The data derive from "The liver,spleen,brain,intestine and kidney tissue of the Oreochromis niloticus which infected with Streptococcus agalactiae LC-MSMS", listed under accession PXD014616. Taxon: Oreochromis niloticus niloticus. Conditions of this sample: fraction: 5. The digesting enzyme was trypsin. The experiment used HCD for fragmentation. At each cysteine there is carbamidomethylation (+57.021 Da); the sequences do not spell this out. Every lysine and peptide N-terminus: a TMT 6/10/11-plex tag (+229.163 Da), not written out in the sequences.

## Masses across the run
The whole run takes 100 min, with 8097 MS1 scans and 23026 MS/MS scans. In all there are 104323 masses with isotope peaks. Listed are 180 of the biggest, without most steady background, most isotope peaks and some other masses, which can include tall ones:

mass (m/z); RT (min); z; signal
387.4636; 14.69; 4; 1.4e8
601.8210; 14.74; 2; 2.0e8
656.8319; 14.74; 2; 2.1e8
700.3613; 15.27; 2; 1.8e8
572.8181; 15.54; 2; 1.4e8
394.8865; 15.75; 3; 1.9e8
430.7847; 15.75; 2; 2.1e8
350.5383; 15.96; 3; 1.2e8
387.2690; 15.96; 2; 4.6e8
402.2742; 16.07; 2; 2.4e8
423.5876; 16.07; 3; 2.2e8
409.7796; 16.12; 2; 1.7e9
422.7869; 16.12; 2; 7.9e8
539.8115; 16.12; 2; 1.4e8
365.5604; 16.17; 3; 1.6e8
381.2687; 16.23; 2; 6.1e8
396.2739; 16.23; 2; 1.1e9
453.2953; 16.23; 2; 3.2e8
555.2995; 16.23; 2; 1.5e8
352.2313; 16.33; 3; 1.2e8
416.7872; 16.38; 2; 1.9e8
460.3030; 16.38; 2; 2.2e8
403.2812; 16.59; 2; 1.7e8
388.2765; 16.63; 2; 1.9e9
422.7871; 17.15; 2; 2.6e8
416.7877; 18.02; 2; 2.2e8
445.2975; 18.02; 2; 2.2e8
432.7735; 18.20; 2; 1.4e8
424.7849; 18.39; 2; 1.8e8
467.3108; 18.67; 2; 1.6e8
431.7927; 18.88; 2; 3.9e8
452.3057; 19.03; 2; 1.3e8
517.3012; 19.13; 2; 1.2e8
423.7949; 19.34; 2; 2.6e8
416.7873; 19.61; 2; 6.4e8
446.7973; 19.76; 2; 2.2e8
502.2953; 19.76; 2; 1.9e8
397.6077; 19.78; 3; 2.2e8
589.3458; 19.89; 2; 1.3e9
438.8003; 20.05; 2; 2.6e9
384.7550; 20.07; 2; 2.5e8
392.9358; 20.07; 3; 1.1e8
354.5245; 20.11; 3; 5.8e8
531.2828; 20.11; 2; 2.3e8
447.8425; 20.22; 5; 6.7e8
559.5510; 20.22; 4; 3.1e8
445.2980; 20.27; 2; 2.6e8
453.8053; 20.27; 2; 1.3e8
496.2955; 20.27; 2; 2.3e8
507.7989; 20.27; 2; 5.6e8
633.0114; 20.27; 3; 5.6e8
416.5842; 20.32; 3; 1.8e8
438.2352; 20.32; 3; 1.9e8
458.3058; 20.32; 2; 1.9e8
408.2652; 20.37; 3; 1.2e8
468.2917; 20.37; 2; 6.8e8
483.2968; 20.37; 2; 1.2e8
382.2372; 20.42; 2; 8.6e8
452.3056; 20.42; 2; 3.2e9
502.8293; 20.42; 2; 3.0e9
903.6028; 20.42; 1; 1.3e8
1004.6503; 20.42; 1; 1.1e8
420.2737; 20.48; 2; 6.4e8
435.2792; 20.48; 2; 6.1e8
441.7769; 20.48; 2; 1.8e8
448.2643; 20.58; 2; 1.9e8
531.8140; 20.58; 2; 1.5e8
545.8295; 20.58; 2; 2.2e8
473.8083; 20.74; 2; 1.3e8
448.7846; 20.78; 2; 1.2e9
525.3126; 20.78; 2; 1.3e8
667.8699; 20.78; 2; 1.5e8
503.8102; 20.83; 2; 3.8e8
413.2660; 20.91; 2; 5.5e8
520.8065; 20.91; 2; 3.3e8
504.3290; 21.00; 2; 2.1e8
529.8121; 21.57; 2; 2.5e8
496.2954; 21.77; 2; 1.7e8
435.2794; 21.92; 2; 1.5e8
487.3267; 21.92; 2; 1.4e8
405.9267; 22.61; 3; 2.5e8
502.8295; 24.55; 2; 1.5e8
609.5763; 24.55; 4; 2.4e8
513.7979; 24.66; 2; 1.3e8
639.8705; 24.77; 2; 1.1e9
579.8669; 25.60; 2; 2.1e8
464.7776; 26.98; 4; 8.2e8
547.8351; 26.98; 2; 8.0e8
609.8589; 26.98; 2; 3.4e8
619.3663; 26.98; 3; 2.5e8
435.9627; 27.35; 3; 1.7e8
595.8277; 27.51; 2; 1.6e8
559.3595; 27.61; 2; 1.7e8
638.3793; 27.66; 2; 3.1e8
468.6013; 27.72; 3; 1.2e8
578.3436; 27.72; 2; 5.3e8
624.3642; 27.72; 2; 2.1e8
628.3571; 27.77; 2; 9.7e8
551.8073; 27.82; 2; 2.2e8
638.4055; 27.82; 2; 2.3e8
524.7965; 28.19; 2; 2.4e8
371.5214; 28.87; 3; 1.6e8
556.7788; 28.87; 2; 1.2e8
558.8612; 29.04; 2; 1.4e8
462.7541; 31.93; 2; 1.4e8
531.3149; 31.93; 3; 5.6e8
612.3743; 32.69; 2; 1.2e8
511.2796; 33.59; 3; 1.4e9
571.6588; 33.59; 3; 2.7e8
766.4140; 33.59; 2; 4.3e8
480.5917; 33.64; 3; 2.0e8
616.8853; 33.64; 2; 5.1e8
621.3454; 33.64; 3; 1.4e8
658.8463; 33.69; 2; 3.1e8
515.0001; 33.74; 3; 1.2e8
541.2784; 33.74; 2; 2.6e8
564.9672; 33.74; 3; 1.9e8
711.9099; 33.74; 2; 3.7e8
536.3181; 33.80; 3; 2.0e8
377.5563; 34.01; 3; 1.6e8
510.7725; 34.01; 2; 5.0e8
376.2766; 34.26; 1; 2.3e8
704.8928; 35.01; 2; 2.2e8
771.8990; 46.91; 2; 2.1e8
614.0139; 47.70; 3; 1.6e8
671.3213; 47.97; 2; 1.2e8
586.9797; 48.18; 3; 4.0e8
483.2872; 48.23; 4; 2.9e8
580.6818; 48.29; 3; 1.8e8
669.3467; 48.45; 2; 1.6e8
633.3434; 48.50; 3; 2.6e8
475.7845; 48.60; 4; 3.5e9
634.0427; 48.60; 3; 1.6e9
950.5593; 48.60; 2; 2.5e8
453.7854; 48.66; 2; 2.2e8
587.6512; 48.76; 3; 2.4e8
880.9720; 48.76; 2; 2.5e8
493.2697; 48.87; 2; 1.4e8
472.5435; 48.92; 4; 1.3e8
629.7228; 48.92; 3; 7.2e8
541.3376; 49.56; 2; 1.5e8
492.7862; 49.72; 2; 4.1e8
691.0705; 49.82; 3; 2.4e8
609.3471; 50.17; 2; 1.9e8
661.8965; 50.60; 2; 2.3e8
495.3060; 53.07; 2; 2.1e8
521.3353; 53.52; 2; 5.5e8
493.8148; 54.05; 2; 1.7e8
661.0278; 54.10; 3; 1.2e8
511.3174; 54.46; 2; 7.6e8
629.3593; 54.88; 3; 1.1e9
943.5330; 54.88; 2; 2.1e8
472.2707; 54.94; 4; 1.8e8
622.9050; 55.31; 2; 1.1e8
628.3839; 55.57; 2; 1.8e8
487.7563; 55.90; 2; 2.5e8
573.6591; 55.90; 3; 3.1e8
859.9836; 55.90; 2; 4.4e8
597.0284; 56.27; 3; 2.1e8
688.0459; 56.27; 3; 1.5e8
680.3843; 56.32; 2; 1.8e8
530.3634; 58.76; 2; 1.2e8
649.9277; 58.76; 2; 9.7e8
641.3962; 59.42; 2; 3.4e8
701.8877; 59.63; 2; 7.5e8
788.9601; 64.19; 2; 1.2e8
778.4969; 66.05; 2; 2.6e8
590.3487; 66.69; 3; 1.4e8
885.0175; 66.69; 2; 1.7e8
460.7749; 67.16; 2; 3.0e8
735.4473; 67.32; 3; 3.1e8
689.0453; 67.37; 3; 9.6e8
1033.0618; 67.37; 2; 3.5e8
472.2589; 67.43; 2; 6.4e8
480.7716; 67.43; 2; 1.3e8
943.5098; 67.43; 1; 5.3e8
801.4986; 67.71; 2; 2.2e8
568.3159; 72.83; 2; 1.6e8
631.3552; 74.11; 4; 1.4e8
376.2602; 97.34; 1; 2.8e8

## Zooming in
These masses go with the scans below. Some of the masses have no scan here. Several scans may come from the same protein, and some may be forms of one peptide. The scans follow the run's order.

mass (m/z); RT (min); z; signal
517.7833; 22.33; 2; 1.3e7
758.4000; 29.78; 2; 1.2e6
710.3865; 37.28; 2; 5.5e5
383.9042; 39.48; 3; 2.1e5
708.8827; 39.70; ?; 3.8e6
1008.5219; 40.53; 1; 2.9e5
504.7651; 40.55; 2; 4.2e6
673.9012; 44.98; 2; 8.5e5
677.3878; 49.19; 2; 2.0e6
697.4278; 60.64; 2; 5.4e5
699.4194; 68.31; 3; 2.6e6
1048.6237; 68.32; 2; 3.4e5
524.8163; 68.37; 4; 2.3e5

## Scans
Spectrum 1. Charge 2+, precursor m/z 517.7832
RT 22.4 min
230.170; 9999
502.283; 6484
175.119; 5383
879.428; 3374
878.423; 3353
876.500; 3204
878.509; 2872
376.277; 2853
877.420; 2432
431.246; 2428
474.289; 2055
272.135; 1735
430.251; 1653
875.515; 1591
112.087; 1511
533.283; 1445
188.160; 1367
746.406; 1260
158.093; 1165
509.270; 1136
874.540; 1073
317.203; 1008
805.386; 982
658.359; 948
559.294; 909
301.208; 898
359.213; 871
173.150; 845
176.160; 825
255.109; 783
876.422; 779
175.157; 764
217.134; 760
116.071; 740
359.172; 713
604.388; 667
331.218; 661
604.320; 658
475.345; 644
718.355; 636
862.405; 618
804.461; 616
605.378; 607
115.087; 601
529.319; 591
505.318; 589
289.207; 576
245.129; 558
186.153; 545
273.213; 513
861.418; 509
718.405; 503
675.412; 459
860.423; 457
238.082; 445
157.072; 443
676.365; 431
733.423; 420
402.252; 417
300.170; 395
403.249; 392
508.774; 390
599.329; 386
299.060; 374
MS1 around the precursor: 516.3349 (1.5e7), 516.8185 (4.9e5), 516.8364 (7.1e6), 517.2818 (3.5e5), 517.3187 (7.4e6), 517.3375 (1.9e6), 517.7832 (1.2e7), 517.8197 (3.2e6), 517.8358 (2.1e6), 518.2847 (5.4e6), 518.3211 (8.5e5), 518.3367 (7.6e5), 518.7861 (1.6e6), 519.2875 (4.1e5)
Peptide: SNAPFNR (99%)
Protein: Large ribosomal subunit protein eL18 (rpl18, P69091)
Fragment annotation: 112.087 = imm R-NH3, 158.093 = y1-NH3, 175.119 = y1, 230.170 = tag ion, 272.135 = y2-NH3, 289.207 = a1, 317.203 = b1, 359.172 = internal-PFN, 403.249 = a2, 431.246 = b2, 474.289 = a3, 502.283 = b3, 508.774 = precursor-H2O^2, 509.270 = precursor-NH3^2, 533.283 = y4, 604.320 = y5, 718.405 = a5, 746.406 = b5

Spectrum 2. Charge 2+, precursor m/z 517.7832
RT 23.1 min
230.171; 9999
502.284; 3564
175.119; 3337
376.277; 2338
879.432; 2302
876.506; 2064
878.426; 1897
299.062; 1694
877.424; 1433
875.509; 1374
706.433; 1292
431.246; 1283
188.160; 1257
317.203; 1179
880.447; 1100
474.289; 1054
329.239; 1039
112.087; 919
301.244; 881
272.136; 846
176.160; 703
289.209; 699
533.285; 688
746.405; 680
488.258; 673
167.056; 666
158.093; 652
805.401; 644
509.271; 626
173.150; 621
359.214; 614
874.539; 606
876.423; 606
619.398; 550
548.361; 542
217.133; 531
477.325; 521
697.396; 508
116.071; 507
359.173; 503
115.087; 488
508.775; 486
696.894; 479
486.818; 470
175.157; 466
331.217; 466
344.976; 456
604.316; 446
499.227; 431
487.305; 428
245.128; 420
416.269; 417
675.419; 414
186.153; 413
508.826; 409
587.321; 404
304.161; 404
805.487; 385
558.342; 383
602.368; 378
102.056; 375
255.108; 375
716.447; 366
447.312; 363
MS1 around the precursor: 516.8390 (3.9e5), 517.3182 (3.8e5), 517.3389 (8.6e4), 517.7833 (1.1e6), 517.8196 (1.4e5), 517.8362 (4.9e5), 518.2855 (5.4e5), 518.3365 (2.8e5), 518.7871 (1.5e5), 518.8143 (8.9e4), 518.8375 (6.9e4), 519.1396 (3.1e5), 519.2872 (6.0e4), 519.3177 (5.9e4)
The same precursor as scan 1. Shared peaks include scan 1's b1, b2, b3, b5, y1, y4 and y5.
Peptide: SNAPFNR (95%)
Protein: Large ribosomal subunit protein eL18 (rpl18, P69091)
Fragment annotation: 112.087 = imm R-NH3, 158.093 = y1-NH3, 175.119 = y1, 230.171 = tag ion, 272.136 = y2-NH3, 289.209 = a1, 317.203 = b1, 359.173 = internal-PFN, 431.246 = b2, 474.289 = a3, 502.284 = b3, 508.775 = precursor-H2O^2, 509.271 = precursor-NH3^2, 533.285 = y4, 604.316 = y5, 746.405 = b5

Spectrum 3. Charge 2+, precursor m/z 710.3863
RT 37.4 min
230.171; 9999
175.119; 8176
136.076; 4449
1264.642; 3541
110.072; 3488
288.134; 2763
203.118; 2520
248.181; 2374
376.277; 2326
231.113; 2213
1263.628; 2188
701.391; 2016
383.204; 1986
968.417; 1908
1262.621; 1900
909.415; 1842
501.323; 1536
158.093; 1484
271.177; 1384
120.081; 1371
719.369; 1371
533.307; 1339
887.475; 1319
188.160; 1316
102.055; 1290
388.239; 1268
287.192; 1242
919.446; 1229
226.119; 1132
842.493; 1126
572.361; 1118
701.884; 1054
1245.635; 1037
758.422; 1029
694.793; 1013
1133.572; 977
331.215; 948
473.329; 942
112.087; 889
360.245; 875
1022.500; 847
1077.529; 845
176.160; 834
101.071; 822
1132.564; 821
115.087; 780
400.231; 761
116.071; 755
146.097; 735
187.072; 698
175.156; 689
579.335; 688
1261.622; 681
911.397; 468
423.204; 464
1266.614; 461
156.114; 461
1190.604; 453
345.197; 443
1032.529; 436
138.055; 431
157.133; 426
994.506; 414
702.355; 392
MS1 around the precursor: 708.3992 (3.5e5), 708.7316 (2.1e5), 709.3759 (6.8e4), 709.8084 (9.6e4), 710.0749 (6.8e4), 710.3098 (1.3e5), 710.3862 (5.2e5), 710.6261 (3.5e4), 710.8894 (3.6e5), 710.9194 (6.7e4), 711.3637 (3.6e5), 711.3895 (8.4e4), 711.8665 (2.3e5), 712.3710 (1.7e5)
Peptide: GTLAEGESSALR (99%)
Protein: ADP-ribosylation factor 6 (LOC100704859, A0A669CNP2)
Fragment annotation: 102.055 = imm E, 112.087 = imm R-NH3, 158.093 = y1-NH3, 175.119 = y1, 230.171 = tag ion, 271.177 = y2-NH3, 287.192 = b1, 360.245 = a2, 388.239 = b2, 473.329 = a3, 501.323 = b3, 533.307 = y5, 572.361 = b4, 701.391 = b5, 701.884 = precursor-NH3^2, 719.369 = y7, 758.422 = b6, 887.475 = b7, 919.446 = y9, 1032.529 = y10, 1132.564 = b10, 1133.572 = y11, 1245.635 = b11
Likely co-fragmented peptide: DETNYGIPQR, 2+, precursor 711.37. Ions: 400.231 = y3, 909.415 = b6, 1022.500 = b7, 1077.529 = y9

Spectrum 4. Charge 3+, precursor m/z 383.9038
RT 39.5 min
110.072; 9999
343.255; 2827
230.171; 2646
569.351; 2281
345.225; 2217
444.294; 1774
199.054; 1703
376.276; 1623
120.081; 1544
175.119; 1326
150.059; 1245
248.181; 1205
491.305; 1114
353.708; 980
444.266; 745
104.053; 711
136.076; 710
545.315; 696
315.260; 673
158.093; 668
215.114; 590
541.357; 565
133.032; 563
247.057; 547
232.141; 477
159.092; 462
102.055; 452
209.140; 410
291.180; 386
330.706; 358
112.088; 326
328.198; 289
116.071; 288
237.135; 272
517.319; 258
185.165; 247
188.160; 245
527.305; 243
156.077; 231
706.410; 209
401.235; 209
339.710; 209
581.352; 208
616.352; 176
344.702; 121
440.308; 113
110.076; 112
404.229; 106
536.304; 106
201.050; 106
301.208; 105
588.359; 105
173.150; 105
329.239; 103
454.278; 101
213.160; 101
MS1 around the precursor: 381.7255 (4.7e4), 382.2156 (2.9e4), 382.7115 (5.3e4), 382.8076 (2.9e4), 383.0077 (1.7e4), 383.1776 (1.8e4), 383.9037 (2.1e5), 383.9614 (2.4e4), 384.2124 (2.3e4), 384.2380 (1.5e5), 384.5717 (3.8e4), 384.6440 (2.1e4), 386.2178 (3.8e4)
Peptide: IPEHVLGR (99%)
Protein: Dual specificity mitogen-activated protein kinase kinase 5 (MAP2K5, A0A669BUM4)
Fragment annotation: 102.055 = imm E, 110.072 = imm H, 112.088 = imm R-NH3, 158.093 = y1-NH3, 175.119 = y1, 185.165 = internal-VL-CO, 209.140 = internal-HV-CO, 213.160 = internal-VL, 215.114 = y2-NH3, 230.171 = tag ion, 232.141 = y2, 237.135 = internal-HV, 291.180 = y5^2, 315.260 = a1, 328.198 = y3-NH3, 343.255 = b1, 344.702 = b4-H2O^2, 345.225 = y3, 353.708 = b4^2, 404.229 = y7^2, 440.308 = b2, 444.294 = y4, 541.357 = a3, 569.351 = b3, 581.352 = y5, 706.410 = b4

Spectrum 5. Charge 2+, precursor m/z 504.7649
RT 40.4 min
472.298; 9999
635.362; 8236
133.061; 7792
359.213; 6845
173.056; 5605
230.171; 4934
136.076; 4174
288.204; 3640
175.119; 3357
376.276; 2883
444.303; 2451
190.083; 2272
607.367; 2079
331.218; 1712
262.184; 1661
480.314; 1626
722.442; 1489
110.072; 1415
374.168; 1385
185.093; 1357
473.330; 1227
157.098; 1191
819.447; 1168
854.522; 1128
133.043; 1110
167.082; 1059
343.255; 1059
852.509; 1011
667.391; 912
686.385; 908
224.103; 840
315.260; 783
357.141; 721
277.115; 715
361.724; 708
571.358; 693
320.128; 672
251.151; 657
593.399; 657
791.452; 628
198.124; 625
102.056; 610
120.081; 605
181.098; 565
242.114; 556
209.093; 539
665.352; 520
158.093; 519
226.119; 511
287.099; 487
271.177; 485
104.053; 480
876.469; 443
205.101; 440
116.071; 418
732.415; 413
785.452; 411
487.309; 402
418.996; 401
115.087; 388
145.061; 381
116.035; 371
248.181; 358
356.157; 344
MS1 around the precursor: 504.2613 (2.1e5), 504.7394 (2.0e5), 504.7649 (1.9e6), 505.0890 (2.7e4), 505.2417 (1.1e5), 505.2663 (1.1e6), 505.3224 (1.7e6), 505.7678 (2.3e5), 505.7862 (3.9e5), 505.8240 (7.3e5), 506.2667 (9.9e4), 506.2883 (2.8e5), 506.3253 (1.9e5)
Peptide: EIYPSGN (99%)
Protein: Serpin peptidase inhibitor, clade G (C1 inhibitor), member 1 (serping1, I3KBA8)
Fragment annotation: 102.056 = imm E, 116.035 = y1-NH3, 133.061 = y1, 136.076 = imm Y, 145.061 = internal-SG, 157.098 = internal-PS-CO, 167.082 = internal-PS-H2O, 173.056 = y2-NH3, 185.093 = internal-PS, 190.083 = y2, 224.103 = internal-PSG-H2O, 230.171 = tag ion, 242.114 = internal-PSG, 277.115 = y3, 331.218 = a1, 356.157 = y4-H2O, 357.141 = y4-NH3, 359.213 = b1, 374.168 = y4, 444.303 = a2, 472.298 = b2, 607.367 = a3, 635.362 = b3, 732.415 = b4, 791.452 = a5, 819.447 = b5, 876.469 = b6

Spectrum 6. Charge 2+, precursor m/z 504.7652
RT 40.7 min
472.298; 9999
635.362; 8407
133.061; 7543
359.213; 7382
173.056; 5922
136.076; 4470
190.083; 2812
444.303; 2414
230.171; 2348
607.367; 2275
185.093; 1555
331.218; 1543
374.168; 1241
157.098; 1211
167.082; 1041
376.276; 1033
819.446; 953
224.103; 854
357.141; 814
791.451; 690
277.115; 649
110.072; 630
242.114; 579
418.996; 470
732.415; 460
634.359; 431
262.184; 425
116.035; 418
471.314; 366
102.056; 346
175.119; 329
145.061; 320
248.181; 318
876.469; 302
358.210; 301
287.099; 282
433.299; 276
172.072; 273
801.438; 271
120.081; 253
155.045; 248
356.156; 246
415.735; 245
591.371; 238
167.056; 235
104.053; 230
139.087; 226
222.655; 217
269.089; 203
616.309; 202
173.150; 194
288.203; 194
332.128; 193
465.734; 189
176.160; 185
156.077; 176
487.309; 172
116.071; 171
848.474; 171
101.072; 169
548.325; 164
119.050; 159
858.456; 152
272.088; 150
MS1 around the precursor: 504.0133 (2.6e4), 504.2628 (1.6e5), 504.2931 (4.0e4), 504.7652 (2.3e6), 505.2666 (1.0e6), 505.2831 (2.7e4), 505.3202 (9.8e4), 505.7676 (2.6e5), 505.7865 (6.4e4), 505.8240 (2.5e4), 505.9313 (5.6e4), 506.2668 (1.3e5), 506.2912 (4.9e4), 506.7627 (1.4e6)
The same precursor as scan 5 and at about the same time. Shared peaks include scan 5's b3, b4, b5, b6, y1, y2, y3 and y4.
Peptide: EIYPSGN (99%)
Protein: Serpin peptidase inhibitor, clade G (C1 inhibitor), member 1 (serping1, I3KBA8)
Fragment annotation: 102.056 = imm E, 116.035 = y1-NH3, 133.061 = y1, 136.076 = imm Y, 145.061 = internal-SG, 157.098 = internal-PS-CO, 167.082 = internal-PS-H2O, 172.072 = y2-H2O, 173.056 = y2-NH3, 185.093 = internal-PS, 190.083 = y2, 224.103 = internal-PSG-H2O, 230.171 = tag ion, 242.114 = internal-PSG, 277.115 = y3, 331.218 = a1, 356.156 = y4-H2O, 357.141 = y4-NH3, 359.213 = b1, 374.168 = y4, 444.303 = a2, 472.298 = b2, 607.367 = a3, 635.362 = b3, 732.415 = b4, 791.451 = a5, 801.438 = b5-H2O, 819.446 = b5, 848.474 = a6, 858.456 = b6-H2O, 876.469 = b6

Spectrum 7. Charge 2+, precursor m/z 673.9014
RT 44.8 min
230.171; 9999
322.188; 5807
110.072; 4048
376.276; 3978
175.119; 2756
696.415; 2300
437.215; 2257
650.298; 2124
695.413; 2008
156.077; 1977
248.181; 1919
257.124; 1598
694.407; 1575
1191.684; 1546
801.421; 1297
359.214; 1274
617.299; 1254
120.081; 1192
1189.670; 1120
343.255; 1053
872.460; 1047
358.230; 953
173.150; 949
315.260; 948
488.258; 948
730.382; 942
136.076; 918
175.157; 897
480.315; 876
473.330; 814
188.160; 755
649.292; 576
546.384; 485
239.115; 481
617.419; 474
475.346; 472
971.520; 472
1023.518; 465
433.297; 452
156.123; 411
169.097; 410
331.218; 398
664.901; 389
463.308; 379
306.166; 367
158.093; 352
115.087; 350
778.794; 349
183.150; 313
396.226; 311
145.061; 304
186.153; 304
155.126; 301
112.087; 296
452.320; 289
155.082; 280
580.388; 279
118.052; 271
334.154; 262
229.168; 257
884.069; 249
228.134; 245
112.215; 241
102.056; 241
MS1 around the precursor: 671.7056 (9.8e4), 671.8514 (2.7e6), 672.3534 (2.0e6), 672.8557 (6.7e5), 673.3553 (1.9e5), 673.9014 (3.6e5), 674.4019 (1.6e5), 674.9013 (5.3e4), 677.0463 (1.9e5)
Peptide: EEELAAVK (99%)
Protein: Chromosome 1 open reading frame 35 (C1orf35, I3JSS1)
Fragment annotation: 102.056 = imm E, 230.171 = tag ion, 331.218 = a1, 359.214 = b1, 376.276 = y1, 475.346 = y2, 488.258 = b2, 546.384 = y3, 617.299 = b3, 617.419 = y4, 664.901 = precursor-H2O^2, 730.382 = b4, 801.421 = b5, 872.460 = b6, 971.520 = b7

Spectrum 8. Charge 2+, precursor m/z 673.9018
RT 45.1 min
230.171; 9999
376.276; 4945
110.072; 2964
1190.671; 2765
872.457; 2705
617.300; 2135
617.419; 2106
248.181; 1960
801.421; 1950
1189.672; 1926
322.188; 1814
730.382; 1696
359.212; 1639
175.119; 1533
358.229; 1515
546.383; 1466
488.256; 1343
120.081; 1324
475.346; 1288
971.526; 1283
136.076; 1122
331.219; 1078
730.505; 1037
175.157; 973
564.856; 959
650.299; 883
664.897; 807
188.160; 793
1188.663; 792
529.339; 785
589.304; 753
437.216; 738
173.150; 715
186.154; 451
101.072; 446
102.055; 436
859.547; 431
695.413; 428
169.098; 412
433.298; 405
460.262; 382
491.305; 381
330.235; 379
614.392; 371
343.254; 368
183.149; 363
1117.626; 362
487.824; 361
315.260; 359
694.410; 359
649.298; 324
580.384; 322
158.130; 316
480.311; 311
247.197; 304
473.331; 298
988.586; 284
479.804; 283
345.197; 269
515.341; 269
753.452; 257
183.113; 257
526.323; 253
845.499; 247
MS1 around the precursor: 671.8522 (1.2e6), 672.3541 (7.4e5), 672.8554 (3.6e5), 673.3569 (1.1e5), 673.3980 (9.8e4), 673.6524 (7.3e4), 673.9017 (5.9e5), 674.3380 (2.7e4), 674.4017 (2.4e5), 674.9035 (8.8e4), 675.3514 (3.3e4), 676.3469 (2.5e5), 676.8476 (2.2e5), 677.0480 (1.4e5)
Same precursor as scan 7 and at about the same time. The peaks in common include that scan's b4, b5, b6, b7, y1, y2, y3 and y4.
Peptide: EEELAAVK (99%)
Protein: Chromosome 1 open reading frame 35 (C1orf35, I3JSS1)
Fragment annotation: 102.055 = imm E, 230.171 = tag ion, 331.219 = a1, 359.212 = b1, 376.276 = y1, 460.262 = a2, 475.346 = y2, 488.256 = b2, 546.383 = y3, 589.304 = a3, 617.300 = b3, 617.419 = y4, 664.897 = precursor-H2O^2, 730.382 = b4, 730.505 = y5, 801.421 = b5, 859.547 = y6, 872.457 = b6, 971.526 = b7, 988.586 = y7

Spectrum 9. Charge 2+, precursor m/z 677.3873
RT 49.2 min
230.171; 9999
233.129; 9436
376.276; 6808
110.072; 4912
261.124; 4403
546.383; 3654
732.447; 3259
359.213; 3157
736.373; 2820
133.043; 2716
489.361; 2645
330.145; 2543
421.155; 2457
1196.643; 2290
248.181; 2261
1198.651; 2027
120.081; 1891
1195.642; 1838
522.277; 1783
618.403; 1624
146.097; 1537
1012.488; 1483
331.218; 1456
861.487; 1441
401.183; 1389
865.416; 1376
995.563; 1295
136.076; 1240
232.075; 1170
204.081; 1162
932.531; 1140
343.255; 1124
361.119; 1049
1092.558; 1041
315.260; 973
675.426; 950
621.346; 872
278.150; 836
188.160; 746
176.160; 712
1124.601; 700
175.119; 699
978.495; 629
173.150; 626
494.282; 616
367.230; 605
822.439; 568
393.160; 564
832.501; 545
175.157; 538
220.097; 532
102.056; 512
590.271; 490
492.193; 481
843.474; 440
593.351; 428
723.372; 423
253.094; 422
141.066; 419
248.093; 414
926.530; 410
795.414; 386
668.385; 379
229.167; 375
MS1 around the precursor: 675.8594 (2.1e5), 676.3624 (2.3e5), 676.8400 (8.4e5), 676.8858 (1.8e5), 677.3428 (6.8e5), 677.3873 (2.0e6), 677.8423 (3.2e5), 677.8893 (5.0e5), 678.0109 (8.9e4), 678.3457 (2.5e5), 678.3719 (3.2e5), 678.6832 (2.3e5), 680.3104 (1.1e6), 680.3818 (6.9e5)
Peptide: EYVDELK (99%)
Protein: Sorting nexin 7 (SNX7, A0A669C1Y5)
Fragment annotation: 102.056 = imm E, 136.076 = imm Y, 230.171 = tag ion, 331.218 = a1, 359.213 = b1, 376.276 = y1, 489.361 = y2, 494.282 = a2, 522.277 = b2, 593.351 = a3, 618.403 = y3, 621.346 = b3, 668.385 = precursor-H2O^2, 736.373 = b4, 832.501 = y5, 865.416 = b5, 978.495 = b6, 995.563 = y6

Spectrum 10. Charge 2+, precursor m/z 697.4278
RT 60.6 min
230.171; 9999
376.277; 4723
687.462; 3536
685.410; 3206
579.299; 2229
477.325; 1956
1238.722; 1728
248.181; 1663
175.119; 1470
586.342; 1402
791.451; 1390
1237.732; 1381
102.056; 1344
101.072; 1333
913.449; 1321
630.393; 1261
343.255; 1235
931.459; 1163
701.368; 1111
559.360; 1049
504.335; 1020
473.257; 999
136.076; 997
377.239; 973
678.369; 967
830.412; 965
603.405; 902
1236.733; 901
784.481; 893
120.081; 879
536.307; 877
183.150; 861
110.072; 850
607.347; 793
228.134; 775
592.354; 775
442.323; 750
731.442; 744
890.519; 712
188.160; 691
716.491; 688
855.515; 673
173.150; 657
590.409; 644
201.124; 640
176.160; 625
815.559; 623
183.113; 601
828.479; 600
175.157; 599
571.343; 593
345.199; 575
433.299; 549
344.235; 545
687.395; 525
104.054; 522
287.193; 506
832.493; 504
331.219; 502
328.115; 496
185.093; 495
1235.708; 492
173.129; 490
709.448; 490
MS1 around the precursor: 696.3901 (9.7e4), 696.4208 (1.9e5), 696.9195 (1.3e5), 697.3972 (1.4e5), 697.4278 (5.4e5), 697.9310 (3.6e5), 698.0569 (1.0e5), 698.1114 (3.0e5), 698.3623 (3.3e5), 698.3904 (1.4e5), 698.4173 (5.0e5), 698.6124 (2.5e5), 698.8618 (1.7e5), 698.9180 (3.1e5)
Peptide: FSDVLVQK (99%)
Protein: DNA mismatch repair protein (MSH6, A0A669CZS1)
Fragment annotation: 101.072 = imm Q, 120.081 = imm F, 230.171 = tag ion, 376.277 = y1, 377.239 = b1, 504.335 = y2, 579.299 = b3, 603.405 = y3, 678.369 = b4, 716.491 = y4, 791.451 = b5, 815.559 = y5, 890.519 = b6

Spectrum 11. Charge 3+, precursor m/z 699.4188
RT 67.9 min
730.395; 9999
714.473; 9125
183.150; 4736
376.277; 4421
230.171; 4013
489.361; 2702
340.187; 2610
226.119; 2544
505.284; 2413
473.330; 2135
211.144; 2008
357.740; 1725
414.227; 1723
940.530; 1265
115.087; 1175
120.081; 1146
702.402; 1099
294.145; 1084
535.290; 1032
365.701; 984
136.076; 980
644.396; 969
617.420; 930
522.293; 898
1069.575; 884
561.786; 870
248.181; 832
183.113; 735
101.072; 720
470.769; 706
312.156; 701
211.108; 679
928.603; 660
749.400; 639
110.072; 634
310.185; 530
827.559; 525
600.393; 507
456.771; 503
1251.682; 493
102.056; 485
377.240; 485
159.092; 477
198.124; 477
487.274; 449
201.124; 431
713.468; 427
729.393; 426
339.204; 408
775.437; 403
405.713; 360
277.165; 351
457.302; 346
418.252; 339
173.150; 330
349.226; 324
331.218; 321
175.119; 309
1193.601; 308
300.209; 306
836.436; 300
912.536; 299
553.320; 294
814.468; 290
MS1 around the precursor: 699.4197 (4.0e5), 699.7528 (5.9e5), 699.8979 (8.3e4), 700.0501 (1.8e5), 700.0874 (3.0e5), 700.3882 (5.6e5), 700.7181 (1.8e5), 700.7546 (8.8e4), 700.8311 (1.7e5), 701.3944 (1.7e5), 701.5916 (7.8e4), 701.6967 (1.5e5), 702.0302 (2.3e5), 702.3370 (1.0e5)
Peptide: TSSPQPIEVTLPQIK (99%)
Protein: Serpin peptidase inhibitor, clade G (C1 inhibitor), member 1 (serping1, I3KBA8)
Fragment annotation: 101.072 = imm Q, 102.056 = imm E, 183.113 = internal-VT-H2O, 183.150 = internal-PI-CO, 198.124 = internal-PQ-CO, 201.124 = internal-VT, 211.144 = internal-PI, 226.119 = internal-PQ, 230.171 = tag ion, 331.218 = b1, 339.204 = internal-QPI, 340.187 = internal-PIE, 349.226 = y4-NH3^2, 357.740 = y4^2, 376.277 = y1, 418.252 = b2, 487.274 = b3-H2O, 489.361 = y2, 505.284 = b3, 600.393 = y3-NH3, 617.420 = y3, 702.402 = a5, 714.473 = y4, 730.395 = b5, 827.559 = y5, 912.536 = a7, 928.603 = y6, 940.530 = b7, 1069.575 = b8, 1251.682 = b10-H2O

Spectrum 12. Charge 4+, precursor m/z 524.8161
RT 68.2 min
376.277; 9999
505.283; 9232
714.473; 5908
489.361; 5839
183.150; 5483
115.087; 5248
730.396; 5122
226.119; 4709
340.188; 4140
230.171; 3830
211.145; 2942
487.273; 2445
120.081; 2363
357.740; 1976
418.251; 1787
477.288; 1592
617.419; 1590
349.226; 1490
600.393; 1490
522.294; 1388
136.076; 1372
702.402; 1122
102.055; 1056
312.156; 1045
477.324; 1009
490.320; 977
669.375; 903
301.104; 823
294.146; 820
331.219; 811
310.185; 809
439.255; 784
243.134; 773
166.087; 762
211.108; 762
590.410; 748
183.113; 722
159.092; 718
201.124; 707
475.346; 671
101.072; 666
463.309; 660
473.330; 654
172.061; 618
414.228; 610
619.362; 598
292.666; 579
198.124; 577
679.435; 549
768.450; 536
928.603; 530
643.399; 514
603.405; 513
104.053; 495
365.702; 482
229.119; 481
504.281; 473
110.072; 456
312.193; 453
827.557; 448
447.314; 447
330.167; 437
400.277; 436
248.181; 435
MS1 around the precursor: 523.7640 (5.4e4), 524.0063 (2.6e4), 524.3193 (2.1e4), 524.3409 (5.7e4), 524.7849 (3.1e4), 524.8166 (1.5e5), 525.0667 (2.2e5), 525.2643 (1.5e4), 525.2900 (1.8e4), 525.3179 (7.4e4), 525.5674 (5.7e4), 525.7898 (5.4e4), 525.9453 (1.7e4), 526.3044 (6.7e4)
Same neutral mass as scan 11, in a different charge state and at about the same time. The peaks in common include scan 11's b5, y1, y2, y3, y4, y4^2, y5 and y6.
Peptide: TSSPQPIEVTLPQIK (99%)
Protein: Serpin peptidase inhibitor, clade G (C1 inhibitor), member 1 (serping1, I3KBA8)
Fragment annotation: 101.072 = imm Q, 102.055 = imm E, 183.113 = internal-VT-H2O, 183.150 = internal-PI-CO, 198.124 = internal-PQ-CO, 201.124 = internal-VT, 211.108 = internal-EV-H2O, 211.145 = internal-PI, 226.119 = internal-PQ, 229.119 = internal-EV, 230.171 = tag ion, 243.134 = internal-IE, 312.156 = internal-EVT-H2O, 312.193 = internal-TLP, 330.167 = internal-EVT, 331.219 = b1, 340.188 = internal-PIE, 349.226 = y4-NH3^2, 357.740 = y4^2, 376.277 = y1, 418.251 = b2, 439.255 = internal-PIEV, 477.288 = a3, 487.273 = b3-H2O, 489.361 = y2, 505.283 = b3, 600.393 = y3-NH3, 617.419 = y3, 702.402 = a5, 714.473 = y4, 730.396 = b5, 827.557 = y5, 928.603 = y6

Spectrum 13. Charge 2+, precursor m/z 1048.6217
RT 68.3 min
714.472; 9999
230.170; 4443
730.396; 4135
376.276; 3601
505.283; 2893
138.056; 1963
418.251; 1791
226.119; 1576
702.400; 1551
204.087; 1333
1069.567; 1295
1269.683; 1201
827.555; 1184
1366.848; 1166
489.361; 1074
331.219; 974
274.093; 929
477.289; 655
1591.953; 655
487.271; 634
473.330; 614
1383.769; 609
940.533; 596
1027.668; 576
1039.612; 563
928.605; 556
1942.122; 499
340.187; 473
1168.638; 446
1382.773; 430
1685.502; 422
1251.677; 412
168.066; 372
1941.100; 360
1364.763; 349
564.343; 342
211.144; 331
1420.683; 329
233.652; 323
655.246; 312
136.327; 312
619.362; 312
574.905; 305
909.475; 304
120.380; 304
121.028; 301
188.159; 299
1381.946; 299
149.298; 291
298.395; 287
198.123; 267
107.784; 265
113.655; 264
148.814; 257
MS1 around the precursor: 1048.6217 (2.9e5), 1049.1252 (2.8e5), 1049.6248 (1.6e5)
Same neutral mass as scan 11, at another charge and at about the same time. Shared peaks include scan 11's b5, b7, b8, y1, y2, y4, y5 and y6.
Peptide: TSSPQPIEVTLPQIK (99%)
Protein: Serpin peptidase inhibitor, clade G (C1 inhibitor), member 1 (serping1, I3KBA8)
Fragment annotation: 198.123 = internal-PQ-CO, 211.144 = internal-PI, 226.119 = internal-PQ, 230.170 = tag ion, 331.219 = b1, 340.187 = internal-PIE, 376.276 = y1, 418.251 = b2, 477.289 = a3, 487.271 = b3-H2O, 489.361 = y2, 505.283 = b3, 702.400 = a5, 714.472 = y4, 730.396 = b5, 827.555 = y5, 928.605 = y6, 940.533 = b7, 1027.668 = y7, 1039.612 = precursor-H2O^2, 1069.567 = b8, 1168.638 = b9, 1251.677 = b10-H2O, 1269.683 = b10, 1364.763 = b11-H2O, 1366.848 = y10, 1382.773 = b11, 1383.769 = b11 M+1, 1591.953 = y12

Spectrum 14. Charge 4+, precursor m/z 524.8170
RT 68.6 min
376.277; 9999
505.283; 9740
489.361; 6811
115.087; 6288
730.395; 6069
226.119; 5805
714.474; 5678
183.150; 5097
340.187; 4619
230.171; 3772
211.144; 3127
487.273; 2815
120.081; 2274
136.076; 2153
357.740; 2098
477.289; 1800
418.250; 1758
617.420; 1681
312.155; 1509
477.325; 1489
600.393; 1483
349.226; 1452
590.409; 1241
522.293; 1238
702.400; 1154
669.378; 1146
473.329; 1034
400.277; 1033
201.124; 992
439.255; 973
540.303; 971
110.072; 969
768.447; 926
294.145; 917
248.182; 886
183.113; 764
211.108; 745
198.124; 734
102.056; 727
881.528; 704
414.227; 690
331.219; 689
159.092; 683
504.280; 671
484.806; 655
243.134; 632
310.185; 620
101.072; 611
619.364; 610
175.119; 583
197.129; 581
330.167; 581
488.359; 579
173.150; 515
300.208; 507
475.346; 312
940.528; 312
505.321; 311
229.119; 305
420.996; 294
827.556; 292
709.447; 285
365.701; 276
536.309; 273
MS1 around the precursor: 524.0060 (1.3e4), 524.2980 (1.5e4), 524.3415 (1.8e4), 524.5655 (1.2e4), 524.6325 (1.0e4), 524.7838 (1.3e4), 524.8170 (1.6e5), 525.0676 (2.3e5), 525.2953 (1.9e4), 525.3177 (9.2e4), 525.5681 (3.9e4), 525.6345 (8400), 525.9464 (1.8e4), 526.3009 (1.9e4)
Same precursor as scan 12 and at about the same time. Recurring here: that scan's b3, b5, y1, y2, y3, y4, y4^2 and y5.
Peptide: TSSPQPIEVTLPQIK (99%)
Protein: Serpin peptidase inhibitor, clade G (C1 inhibitor), member 1 (serping1, I3KBA8)
Fragment annotation: 101.072 = imm Q, 102.056 = imm E, 183.113 = internal-VT-H2O, 183.150 = internal-PI-CO, 198.124 = internal-PQ-CO, 201.124 = internal-VT, 211.108 = internal-EV-H2O, 211.144 = internal-PI, 226.119 = internal-PQ, 229.119 = internal-EV, 230.171 = tag ion, 243.134 = internal-IE, 312.155 = internal-EVT-H2O, 330.167 = internal-EVT, 331.219 = b1, 340.187 = internal-PIE, 349.226 = y4-NH3^2, 357.740 = y4^2, 376.277 = y1, 418.250 = b2, 439.255 = internal-PIEV, 477.289 = a3, 487.273 = b3-H2O, 489.361 = y2, 505.283 = b3, 540.303 = internal-PIEVT, 600.393 = y3-NH3, 617.420 = y3, 702.400 = a5, 714.474 = y4, 730.395 = b5, 827.556 = y5, 940.528 = b7

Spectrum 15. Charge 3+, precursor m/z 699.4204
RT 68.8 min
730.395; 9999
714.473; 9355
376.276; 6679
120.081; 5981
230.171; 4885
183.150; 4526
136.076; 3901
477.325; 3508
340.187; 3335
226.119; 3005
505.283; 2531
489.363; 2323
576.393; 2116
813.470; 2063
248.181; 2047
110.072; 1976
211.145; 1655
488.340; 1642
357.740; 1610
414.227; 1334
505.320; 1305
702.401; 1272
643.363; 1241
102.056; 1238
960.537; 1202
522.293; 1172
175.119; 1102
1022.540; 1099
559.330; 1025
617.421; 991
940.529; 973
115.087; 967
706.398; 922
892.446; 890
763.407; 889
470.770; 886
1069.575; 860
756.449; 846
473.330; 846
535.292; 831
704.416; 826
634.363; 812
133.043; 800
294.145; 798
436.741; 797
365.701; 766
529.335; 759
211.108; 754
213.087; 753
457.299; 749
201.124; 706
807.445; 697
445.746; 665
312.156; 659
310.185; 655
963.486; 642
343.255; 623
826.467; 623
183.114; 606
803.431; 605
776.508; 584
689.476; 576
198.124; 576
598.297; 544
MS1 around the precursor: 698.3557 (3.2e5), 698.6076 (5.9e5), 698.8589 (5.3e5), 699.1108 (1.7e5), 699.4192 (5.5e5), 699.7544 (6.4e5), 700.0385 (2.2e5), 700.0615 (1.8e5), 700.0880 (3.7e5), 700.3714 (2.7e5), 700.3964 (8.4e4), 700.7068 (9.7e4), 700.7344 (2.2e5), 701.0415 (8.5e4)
Same neutral mass as scan 14, in a different charge state and at about the same time. Recurring here: that scan's b3, b5, b7, y1, y2, y3, y4 and y4^2.
Peptide: TSSPQPIEVTLPQIK (99%)
Protein: Serpin peptidase inhibitor, clade G (C1 inhibitor), member 1 (serping1, I3KBA8)
Fragment annotation: 102.056 = imm E, 230.171 = tag ion, 340.187 = internal-PIE, 357.740 = y4^2, 376.276 = y1, 489.363 = y2, 505.283 = b3, 617.421 = y3, 702.401 = a5, 714.473 = y4, 730.395 = b5, 940.529 = b7, 1069.575 = b8
Likely co-fragmented peptide: ISEFTTNLAEEEEK, 3+, precursor 700.04. Ions: 505.320 = y2, 559.330 = b3, 634.363 = y3, 706.398 = b4, 763.407 = y4, 807.445 = b5, 892.446 = y5, 963.486 = y6, 1022.540 = b7

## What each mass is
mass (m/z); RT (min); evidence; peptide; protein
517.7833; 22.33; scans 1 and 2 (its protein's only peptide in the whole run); SNAPFNR; rpl18 (rests on one peptide)
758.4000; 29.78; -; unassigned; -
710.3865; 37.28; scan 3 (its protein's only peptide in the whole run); GTLAEGESSALR; ADP-ribosylation factor 6 (A0A669CNP2) (rests on one peptide)
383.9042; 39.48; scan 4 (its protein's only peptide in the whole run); IPEHVLGR; MAP2K5 (rests on one peptide)
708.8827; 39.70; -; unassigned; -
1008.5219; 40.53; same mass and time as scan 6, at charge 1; EIYPSGN; serping1
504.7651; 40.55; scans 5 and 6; EIYPSGN; serping1
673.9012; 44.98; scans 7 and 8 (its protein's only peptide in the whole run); EEELAAVK; C1orf35 (rests on one peptide)
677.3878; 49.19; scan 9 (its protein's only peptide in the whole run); EYVDELK; SNX7 (rests on one peptide)
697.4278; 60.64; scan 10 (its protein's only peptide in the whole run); FSDVLVQK; MSH6 (rests on one peptide)
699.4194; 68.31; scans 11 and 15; TSSPQPIEVTLPQIK; serping1
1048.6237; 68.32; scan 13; TSSPQPIEVTLPQIK; serping1
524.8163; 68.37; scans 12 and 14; TSSPQPIEVTLPQIK; serping1

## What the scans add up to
- Scans 5, 6, 11, 12, 13, 14 and 15: 2 peptides of Serpin peptidase inhibitor, clade G (C1 inhibitor), member 1 (serping1, I3KBA8). These scans cover residues 311-317 and 543-557 of its 653 residues.